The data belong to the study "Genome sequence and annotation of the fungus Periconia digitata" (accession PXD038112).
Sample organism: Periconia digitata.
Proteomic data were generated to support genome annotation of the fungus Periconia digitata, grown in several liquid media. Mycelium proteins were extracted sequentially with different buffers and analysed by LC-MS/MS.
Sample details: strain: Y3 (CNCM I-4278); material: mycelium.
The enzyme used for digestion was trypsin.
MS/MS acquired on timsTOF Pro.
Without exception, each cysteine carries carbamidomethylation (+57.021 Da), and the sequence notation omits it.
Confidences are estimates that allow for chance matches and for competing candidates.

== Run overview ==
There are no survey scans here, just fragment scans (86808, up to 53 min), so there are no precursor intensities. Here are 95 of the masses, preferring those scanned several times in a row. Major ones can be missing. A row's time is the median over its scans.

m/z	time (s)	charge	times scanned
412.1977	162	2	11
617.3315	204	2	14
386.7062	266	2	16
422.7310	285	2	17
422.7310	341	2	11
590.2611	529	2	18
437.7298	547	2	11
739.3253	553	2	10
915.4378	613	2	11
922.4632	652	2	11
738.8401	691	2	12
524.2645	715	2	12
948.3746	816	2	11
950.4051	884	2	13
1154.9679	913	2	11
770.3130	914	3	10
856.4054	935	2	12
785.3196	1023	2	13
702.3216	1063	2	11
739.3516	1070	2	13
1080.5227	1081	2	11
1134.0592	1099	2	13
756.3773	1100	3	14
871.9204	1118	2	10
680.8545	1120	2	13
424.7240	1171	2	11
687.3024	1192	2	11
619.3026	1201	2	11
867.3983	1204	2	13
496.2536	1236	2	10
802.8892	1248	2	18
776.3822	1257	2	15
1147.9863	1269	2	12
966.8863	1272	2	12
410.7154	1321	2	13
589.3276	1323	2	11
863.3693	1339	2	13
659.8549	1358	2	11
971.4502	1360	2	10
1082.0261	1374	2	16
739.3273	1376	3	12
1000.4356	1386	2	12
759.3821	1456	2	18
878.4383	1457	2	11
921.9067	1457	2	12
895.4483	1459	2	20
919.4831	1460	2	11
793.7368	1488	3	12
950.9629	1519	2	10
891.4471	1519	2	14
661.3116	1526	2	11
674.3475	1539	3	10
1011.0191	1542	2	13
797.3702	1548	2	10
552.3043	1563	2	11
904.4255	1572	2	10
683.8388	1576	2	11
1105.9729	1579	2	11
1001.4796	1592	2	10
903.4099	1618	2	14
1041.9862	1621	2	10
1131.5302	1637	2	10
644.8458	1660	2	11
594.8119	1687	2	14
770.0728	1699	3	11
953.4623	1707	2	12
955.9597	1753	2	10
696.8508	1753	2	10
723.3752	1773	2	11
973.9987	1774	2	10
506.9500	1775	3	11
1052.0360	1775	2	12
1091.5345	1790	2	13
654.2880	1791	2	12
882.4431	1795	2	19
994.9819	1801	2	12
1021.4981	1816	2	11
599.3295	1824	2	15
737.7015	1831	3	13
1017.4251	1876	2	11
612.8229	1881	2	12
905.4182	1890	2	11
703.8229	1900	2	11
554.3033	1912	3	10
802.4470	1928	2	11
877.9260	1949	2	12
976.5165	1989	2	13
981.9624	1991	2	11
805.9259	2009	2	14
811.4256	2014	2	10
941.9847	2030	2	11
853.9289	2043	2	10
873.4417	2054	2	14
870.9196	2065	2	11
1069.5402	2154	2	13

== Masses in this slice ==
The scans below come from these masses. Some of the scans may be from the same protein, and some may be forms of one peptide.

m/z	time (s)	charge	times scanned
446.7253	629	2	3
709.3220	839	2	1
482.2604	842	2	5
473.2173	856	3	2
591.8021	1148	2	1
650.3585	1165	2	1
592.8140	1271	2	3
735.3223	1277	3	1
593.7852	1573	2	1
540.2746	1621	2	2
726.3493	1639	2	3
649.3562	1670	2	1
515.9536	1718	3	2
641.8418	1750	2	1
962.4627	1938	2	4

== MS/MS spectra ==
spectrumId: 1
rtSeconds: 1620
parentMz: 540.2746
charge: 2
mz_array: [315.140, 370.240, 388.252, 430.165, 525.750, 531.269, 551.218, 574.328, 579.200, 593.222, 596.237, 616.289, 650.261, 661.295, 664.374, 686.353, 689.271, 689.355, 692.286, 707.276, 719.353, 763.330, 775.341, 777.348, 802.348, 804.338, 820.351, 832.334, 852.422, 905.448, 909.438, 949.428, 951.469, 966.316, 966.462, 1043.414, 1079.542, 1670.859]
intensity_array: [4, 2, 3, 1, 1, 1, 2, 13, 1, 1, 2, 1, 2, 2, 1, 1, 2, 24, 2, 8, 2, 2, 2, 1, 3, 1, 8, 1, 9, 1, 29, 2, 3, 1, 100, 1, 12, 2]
Candidates:
  IGGYDWQIK: very strong, 99%
Peak assignments:
  388.25 y3
  574.33 y4
  689.36 y5
  852.42 y6
  909.44 y7
  966.46 y8
  692.29 b6
  820.35 b7
  370.24 y3-18
  949.43 y8-17
  802.35 b7-18
  531.27 prec-18^2+
  1079.54 prec
  315.14 int WQ
  430.17 int DWQ

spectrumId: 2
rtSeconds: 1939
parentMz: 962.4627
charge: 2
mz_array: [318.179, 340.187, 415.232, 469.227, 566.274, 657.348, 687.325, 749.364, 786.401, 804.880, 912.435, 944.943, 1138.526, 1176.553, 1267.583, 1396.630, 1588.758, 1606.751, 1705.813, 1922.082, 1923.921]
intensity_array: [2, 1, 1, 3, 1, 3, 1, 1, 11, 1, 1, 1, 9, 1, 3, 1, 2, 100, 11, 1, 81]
Candidates:
  AFVPLEEPEYTVETSGR: very strong, 99%
Peak assignments:
  749.36 y7
  912.44 y8
  1138.53 y10
  1267.58 y11
  1396.63 y12
  1606.75 y14
  1705.81 y15
  318.18 b3
  415.23 b4
  657.35 b6
  786.40 b7
  1588.76 y14-18
  1923.92 prec
  340.19 int PLE
  469.23 int PLEE
  566.27 int PLEEP

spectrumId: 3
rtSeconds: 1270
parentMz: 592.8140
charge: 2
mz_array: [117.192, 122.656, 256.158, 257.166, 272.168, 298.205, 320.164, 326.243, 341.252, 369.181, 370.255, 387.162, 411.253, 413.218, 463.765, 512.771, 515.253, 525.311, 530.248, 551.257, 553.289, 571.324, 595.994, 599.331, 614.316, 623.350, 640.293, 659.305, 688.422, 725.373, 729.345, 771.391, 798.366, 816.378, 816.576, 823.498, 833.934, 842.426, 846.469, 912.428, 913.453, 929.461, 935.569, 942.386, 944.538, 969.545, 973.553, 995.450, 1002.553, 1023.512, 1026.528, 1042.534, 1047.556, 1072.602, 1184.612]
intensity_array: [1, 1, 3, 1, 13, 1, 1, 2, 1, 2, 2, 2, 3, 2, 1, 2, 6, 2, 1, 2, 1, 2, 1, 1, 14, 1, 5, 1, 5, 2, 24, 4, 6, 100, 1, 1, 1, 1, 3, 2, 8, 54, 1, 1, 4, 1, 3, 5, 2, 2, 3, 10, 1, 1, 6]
Candidates:
  AAILSDVQDPR: very strong, 99%
Peak assignments:
  272.17 y2
  515.25 y4
  614.32 y5
  729.35 y6
  816.38 y7
  929.46 y8
  1042.53 y9
  256.16 b3
  913.45 b9
  369.18 y3-18
  798.37 y7-18
  912.43 y8-17
  512.77 y9-18^2+
  553.29 b6-18
  1184.61 prec

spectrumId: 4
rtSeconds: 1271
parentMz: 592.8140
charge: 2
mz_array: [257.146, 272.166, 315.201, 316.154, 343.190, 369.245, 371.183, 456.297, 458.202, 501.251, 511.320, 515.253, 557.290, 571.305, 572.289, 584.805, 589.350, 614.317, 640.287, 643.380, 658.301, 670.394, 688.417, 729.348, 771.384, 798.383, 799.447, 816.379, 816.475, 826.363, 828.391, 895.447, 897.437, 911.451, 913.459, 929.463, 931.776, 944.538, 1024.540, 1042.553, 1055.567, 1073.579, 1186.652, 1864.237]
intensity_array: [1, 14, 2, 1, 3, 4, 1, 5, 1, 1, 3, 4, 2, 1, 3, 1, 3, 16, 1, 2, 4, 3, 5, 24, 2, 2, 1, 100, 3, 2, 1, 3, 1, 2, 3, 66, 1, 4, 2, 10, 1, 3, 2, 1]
The same precursor as scan 3 and at about the same time. The peaks in common include scan 3's b9, y2, y4, y5, y6, y7, y8 and y9.
Candidates:
  AAILSDVQDPR: very strong, 99%
Peak assignments:
  272.17 y2
  515.25 y4
  614.32 y5
  729.35 y6
  816.38 y7
  929.46 y8
  1042.55 y9
  557.29 y10^2+
  369.25 b4
  571.31 b6
  913.46 b9
  911.45 y8-18
  1024.54 y9-18
  895.45 b9-18

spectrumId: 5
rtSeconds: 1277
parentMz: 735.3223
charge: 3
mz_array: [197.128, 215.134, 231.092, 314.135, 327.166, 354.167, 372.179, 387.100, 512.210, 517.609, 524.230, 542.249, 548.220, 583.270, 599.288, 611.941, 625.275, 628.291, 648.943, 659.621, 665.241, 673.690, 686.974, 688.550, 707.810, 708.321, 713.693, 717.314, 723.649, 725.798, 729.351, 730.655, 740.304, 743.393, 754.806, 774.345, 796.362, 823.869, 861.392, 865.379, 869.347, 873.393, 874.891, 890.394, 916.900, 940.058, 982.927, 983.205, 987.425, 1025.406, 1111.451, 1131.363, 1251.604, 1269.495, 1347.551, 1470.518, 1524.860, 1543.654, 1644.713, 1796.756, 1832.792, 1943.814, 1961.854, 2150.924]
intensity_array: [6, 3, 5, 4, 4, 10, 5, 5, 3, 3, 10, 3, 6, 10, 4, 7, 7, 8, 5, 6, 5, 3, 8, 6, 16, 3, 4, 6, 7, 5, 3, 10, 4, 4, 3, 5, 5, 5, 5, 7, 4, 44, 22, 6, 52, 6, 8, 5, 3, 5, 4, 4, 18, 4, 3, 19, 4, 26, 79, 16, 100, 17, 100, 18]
Candidates:
  EIESTTEYSALDHEHWEK: strong, 90%
Peak assignments:
  599.29 y4
  865.38 y6
  707.81 y11^2+
  1543.65 y12
  1644.71 y13
  873.39 y14^2+
  1832.79 y15
  916.90 y15^2+
  1961.85 y16
  372.18 b3
  1111.45 b10
  1943.81 y16-18
  354.17 b3-18
  542.25 b5-18
  215.13 a2

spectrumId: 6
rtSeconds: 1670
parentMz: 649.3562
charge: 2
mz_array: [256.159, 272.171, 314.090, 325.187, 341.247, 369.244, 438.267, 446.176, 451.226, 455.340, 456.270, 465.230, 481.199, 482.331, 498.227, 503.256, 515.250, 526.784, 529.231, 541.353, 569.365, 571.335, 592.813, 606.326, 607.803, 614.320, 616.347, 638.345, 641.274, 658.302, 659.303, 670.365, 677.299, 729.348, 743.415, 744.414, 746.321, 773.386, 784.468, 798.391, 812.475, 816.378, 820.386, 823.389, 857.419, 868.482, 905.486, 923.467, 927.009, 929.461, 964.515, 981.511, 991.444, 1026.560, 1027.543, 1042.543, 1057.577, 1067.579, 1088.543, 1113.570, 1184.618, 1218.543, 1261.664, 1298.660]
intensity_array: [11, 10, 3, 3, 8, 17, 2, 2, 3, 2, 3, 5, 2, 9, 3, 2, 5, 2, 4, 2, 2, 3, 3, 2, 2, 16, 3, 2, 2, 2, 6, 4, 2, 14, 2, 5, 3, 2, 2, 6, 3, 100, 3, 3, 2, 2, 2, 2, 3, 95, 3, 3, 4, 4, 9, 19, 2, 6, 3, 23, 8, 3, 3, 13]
Compared with scan 3, the neutral mass is about 113.08 Da heavier. Shared peaks include scan 3's y2, y4, y5, y6, y7, y8 and y9. Shifted by that mass: that scan's b3 to 369.24 (b4 here).
Candidates:
  IAAILSDVQDPR: very strong, 99%
Peak assignments:
  272.17 y2
  515.25 y4
  614.32 y5
  729.35 y6
  816.38 y7
  929.46 y8
  465.23 y8^2+
  1042.54 y9
  1113.57 y10
  1184.62 y11
  592.81 y11^2+
  256.16 b3
  369.24 b4
  482.33 b5
  569.37 b6
  498.23 y4-17

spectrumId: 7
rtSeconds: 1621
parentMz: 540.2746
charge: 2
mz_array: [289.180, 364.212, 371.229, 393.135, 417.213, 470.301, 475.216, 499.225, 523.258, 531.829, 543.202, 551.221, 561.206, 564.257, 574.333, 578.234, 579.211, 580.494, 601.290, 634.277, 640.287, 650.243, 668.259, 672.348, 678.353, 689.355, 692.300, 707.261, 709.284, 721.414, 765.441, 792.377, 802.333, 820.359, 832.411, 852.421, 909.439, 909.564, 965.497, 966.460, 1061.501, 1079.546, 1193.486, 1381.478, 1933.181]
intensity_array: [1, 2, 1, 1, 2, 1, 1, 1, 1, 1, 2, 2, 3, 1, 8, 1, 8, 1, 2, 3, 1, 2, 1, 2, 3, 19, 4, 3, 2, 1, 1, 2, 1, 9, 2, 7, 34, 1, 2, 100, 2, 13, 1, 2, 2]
Same precursor as scan 1 and at about the same time. Shared peaks include that scan's b6, b7, y4, y5, y6, y7 and y8.
Candidates:
  IGGYDWQIK: very strong, 99%
Peak assignments:
  574.33 y4
  689.36 y5
  852.42 y6
  909.44 y7
  966.46 y8
  692.30 b6
  820.36 b7
  371.23 y3-17
  475.22 y8-17^2+
  1079.55 prec
  393.14 int GGYD

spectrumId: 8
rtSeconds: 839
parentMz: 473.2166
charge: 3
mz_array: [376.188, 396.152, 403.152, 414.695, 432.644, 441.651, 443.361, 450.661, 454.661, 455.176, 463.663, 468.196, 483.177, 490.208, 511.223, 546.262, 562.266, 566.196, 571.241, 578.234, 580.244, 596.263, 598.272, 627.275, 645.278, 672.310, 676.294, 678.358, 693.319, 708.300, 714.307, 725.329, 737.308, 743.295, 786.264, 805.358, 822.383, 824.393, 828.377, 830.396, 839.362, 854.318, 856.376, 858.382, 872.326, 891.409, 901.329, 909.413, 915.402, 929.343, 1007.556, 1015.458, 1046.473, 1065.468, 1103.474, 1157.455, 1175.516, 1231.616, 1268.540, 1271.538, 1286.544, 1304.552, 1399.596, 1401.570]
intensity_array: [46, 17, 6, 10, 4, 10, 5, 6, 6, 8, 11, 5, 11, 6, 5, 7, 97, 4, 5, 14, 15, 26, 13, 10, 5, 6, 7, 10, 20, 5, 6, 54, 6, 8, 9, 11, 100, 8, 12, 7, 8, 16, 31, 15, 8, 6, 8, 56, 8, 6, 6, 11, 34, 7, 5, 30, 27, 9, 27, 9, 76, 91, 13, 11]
Candidates:
  LEEHSPYWNSR: very strong, 99%
Peak assignments:
  376.19 y3
  562.27 y4
  725.33 y5
  822.38 y6
  909.41 y7
  1046.47 y8
  1175.52 y9
  1304.55 y10
  596.26 b5
  693.32 b6
  856.38 b7
  708.30 y5-17
  805.36 y6-17
  891.41 y7-18
  1286.54 y10-18
  828.38 a7
  483.18 int EEHS

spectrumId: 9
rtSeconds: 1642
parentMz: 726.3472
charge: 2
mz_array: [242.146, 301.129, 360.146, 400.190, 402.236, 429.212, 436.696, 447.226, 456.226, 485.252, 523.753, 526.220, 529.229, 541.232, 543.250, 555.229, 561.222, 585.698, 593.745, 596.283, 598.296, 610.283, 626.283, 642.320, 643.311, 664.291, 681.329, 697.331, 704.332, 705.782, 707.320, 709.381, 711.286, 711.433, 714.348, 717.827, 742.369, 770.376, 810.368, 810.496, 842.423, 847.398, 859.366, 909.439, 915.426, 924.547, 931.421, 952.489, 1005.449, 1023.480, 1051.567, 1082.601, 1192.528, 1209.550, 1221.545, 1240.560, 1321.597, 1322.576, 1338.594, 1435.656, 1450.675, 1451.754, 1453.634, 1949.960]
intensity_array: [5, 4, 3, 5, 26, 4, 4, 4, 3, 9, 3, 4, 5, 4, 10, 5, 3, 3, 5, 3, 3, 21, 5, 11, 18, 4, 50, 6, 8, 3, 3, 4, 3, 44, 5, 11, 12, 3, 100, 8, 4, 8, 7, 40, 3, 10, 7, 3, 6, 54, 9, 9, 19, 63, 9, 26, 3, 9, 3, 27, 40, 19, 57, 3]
Candidates:
  IEWNVEAYNGTR: very strong, 99%
Peak assignments:
  447.23 y4
  610.28 y5
  681.33 y6
  810.37 y7
  909.44 y8
  1023.48 y9
  1209.55 y10
  1338.59 y11
  429.21 b3
  543.25 b4
  642.32 b5
  1005.45 b8
  664.29 y6-17
  1192.53 y10-17
  596.28 y10-18^2+
  1321.60 y11-17
  526.22 b4-17
  717.83 prec-17^2+
  301.13 int WN

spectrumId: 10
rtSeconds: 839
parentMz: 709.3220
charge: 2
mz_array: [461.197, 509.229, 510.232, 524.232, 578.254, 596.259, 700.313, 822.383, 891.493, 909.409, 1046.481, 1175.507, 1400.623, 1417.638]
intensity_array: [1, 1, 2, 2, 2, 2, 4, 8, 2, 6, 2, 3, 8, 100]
Same neutral mass as scan 8, at another charge and at about the same time. The peaks in common include that scan's b5, y6, y7 and y9.
Candidates:
  LEEHSPYWNSR: strong, 90%
Peak assignments:
  822.38 y6
  909.41 y7
  1175.51 y9
  509.23 b4
  596.26 b5
  578.25 b5-18
  700.31 prec-18^2+
  1417.64 prec

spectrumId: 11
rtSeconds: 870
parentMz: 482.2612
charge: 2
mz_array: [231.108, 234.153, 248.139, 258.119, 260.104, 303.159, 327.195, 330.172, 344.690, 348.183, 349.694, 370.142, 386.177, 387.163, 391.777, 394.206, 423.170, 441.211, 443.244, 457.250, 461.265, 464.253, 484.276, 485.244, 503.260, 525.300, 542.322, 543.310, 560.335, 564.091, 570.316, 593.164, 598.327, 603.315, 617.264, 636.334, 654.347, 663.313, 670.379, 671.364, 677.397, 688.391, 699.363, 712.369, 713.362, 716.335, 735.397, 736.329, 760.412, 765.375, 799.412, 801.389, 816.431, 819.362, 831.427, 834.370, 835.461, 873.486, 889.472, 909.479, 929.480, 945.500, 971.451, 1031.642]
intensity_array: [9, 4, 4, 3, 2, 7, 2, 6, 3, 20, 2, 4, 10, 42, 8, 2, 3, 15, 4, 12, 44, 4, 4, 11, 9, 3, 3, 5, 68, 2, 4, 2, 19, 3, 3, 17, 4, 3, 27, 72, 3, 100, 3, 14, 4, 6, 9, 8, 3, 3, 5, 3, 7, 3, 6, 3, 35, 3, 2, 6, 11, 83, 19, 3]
Candidates:
  QFQVINSK: very strong, 99%
Peak assignments:
  348.18 y3
  461.27 y4
  560.34 y5
  688.39 y6
  835.46 y7
  503.26 b4
  330.17 y3-18
  542.32 y5-18
  543.31 y5-17
  670.38 y6-18
  671.36 y6-17
  258.12 b2-18
  386.18 b3-18
  387.16 b3-17
  485.24 b4-18
  598.33 b5-18
  712.37 b6-18
  713.36 b6-17
  799.41 b7-18
  248.14 a2

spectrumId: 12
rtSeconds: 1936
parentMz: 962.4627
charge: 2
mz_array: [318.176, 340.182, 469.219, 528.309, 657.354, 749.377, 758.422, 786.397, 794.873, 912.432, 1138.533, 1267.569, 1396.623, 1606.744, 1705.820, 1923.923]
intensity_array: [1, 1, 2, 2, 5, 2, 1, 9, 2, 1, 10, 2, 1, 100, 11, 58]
The same precursor as scan 2 and at about the same time. Shared peaks include that scan's b7, y7, y8, y10, y11, y12, y14 and y15.
Candidates:
  AFVPLEEPEYTVETSGR: strong, 90%
Peak assignments:
  749.38 y7
  912.43 y8
  1138.53 y10
  1267.57 y11
  1396.62 y12
  1606.74 y14
  1705.82 y15
  318.18 b3
  528.31 b5
  657.35 b6
  786.40 b7
  794.87 y14-18^2+
  1923.92 prec
  340.18 int PLE

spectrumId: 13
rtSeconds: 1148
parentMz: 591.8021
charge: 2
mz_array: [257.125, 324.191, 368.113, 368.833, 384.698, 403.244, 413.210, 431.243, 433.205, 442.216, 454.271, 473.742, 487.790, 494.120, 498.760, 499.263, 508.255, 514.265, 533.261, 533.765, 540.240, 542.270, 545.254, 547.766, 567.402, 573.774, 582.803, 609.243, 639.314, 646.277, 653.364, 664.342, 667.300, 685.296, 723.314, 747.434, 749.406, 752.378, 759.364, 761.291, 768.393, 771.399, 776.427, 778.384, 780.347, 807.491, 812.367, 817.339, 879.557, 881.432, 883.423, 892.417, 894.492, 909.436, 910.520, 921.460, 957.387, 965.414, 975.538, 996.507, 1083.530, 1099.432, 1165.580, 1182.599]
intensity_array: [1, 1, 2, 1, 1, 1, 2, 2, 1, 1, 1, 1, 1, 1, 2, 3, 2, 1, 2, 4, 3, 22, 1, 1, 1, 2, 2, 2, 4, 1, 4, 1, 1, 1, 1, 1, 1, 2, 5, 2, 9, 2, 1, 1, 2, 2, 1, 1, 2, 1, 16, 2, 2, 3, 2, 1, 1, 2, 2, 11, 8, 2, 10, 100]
Candidates:
  VSLDDHIEVR: very strong, 99%
Peak assignments:
  653.36 y5
  768.39 y6
  384.70 y6^2+
  883.42 y7
  442.22 y7^2+
  996.51 y8
  498.76 y8^2+
  1083.53 y9
  542.27 y9^2+
  667.30 b6
  909.44 b8
  433.21 y7-18^2+
  533.26 y9-18^2+
  533.77 y9-17^2+
  881.43 a8
  582.80 prec-18^2+
  1182.60 prec

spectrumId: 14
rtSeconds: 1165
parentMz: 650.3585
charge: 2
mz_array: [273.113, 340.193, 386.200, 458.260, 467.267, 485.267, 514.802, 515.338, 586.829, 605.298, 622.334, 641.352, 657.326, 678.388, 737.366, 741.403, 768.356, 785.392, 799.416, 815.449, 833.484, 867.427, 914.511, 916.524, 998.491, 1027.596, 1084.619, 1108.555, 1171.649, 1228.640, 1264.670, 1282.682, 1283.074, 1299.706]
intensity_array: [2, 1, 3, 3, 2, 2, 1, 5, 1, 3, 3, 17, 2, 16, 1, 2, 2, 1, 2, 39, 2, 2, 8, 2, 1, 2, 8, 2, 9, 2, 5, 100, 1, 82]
Candidates:
  QSGLVHYVQIR: very strong, 99%
Peak assignments:
  678.39 y5
  815.45 y6
  914.51 y7
  1027.60 y8
  1084.62 y9
  1171.65 y10
  273.11 b3
  386.20 b4
  485.27 b5
  622.33 b6
  785.39 b7
  605.30 b6-17
  768.36 b7-17
  867.43 b8-17
  1108.56 b10-17
  641.35 prec-18^2+
  1299.71 prec

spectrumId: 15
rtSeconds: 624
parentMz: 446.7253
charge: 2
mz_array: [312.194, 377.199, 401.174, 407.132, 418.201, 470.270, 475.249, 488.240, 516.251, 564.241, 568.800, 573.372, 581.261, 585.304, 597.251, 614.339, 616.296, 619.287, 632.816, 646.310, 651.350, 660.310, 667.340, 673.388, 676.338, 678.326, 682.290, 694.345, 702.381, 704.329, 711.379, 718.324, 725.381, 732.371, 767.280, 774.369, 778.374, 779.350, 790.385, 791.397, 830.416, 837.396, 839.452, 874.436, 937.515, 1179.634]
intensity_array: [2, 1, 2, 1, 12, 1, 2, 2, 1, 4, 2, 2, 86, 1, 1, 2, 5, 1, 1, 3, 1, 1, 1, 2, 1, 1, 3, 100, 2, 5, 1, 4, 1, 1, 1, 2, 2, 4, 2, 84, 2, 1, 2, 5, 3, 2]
Candidates: not identified

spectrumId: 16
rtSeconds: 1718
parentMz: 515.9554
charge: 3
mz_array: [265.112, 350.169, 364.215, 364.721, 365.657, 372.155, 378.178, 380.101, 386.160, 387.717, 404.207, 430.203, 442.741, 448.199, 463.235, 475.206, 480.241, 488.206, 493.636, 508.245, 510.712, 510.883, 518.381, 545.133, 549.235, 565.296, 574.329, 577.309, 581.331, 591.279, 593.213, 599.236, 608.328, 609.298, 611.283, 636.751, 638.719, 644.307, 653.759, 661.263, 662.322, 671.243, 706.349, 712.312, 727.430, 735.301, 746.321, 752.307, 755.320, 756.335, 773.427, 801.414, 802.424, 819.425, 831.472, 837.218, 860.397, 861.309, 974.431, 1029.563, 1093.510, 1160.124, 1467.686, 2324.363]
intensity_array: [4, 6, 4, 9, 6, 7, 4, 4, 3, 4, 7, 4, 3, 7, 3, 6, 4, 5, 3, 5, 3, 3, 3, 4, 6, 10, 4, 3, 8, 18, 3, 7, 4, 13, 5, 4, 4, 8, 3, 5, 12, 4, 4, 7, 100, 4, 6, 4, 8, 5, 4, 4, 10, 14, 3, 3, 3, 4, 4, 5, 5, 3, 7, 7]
Candidates:
  ELQHTPIPLLGAEK: strong, 90%
Peak assignments:
  404.21 y4
  727.43 y7
  364.22 y7^2+
  508.25 b4
  609.30 b5
  706.35 b6
  819.43 b7
  1029.56 b9
  591.28 b5-18
  801.41 b7-18
  802.42 b7-17
  773.43 prec^2+

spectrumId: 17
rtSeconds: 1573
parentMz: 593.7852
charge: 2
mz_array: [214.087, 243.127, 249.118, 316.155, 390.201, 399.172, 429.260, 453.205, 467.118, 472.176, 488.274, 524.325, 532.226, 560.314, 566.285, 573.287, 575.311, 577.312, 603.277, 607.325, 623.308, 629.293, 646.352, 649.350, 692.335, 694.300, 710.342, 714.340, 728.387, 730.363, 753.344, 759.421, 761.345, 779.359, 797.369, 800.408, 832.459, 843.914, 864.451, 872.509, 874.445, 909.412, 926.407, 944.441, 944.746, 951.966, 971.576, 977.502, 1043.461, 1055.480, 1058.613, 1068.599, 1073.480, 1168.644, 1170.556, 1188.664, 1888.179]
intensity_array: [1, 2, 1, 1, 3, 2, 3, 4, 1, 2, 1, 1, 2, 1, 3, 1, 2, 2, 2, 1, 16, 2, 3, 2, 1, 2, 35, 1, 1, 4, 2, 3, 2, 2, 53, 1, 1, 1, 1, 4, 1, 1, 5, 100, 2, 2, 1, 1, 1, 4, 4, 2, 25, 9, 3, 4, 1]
Candidates:
  IEFSSGLYDR: very strong, 99%
Peak assignments:
  453.21 y3
  566.29 y4
  623.31 y5
  710.34 y6
  797.37 y7
  944.44 y8
  1073.48 y9
  243.13 b2
  390.20 b3
  692.34 y6-18
  779.36 y7-18
  1055.48 y9-18
  603.28 b6-18
Probably co-isolated: QSVILASEALR/2 at m/z 593.84, with y5 575.31, y8 872.51, y9 971.58, y10 1058.61

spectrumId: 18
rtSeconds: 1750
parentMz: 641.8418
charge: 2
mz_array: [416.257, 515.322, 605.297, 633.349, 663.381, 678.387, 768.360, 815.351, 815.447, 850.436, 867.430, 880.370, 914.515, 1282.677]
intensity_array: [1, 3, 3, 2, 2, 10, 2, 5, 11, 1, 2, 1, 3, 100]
Against scan 14, the neutral mass is about 17.03 Da lighter. Recurring here: that scan's y5, y6 and y7. Moved by the same mass: that scan's b6 to 605.30, b7 to 768.36.
Candidates:
  [Gln->pyro-Glu]-QSGLVHYVQIR: very strong, 99%
Peak assignments:
  416.26 y3
  515.32 y4
  678.39 y5
  815.45 y6
  914.52 y7
  605.30 b6
  768.36 b7
  867.43 b8
  1282.68 prec

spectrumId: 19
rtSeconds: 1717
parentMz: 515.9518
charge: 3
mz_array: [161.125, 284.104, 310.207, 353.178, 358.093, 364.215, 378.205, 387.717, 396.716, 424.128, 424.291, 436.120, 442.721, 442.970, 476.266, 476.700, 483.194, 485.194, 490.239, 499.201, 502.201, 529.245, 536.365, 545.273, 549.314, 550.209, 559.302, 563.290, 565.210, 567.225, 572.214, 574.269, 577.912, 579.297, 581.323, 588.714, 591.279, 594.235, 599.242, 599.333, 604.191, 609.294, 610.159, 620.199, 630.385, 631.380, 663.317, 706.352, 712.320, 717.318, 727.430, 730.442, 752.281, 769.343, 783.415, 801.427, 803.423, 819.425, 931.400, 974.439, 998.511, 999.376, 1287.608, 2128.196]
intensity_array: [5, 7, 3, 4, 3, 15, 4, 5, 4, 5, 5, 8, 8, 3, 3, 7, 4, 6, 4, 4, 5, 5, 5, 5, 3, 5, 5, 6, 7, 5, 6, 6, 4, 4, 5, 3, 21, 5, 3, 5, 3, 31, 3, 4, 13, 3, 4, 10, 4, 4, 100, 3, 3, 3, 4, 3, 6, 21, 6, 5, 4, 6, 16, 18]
Same precursor as scan 16 and at about the same time. The peaks in common include that scan's b5, b6, b7, y7 and y7^2+.
Candidates:
  ELQHTPIPLLGAEK: strong, 90%
Peak assignments:
  630.39 y6
  727.43 y7
  364.22 y7^2+
  609.29 b5
  706.35 b6
  819.43 b7
  353.18 b3-18
  490.24 b4-18
  591.28 b5-18
  801.43 b7-18
  581.32 int PLLGAE

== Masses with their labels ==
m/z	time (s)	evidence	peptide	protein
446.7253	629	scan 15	not assigned	-
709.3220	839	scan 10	LEEHSPYWNSR	Uncharacterized protein (A0A9W4UC53)
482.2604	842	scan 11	QFQVINSK	Uncharacterized protein (A0A9W4UC53)
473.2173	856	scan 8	LEEHSPYWNSR	Uncharacterized protein (A0A9W4UC53)
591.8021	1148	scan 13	VSLDDHIEVR	Uncharacterized protein (A0A9W4UC53)
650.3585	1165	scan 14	QSGLVHYVQIR	Uncharacterized protein (A0A9W4UC53)
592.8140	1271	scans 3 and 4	AAILSDVQDPR	Uncharacterized protein (A0A9W4UC53)
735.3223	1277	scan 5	EIESTTEYSALDHEHWEK	Uncharacterized protein (A0A9W4UC53)
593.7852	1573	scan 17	IEFSSGLYDR	Uncharacterized protein (A0A9W4UC53)
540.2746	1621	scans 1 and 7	IGGYDWQIK	Uncharacterized protein (A0A9W4UC53)
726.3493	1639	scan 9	IEWNVEAYNGTR	Uncharacterized protein (A0A9W4UC53)
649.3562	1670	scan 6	IAAILSDVQDPR	Uncharacterized protein (A0A9W4UC53)
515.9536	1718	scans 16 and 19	ELQHTPIPLLGAEK	Uncharacterized protein (A0A9W4UC53)
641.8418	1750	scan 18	[Gln->pyro-Glu]-QSGLVHYVQIR	Uncharacterized protein (A0A9W4UC53)
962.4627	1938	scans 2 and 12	AFVPLEEPEYTVETSGR	Uncharacterized protein (A0A9W4UC53)

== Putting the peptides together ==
- Scans 1, 2, 3, 4, 5, 6, 7, 8, 9, 10, 11, 12, 13, 14, 16, 17, 18 and 19: 12 peptides of Uncharacterized protein (PDIGIT_LOCUS6536, A0A9W4UC53). These scans cover residues 225-242, 244-272, 288-296, 362-375, 672-681, 827-834, 856-866, 878-889, 914-923 and 933-943 of its 1414 residues.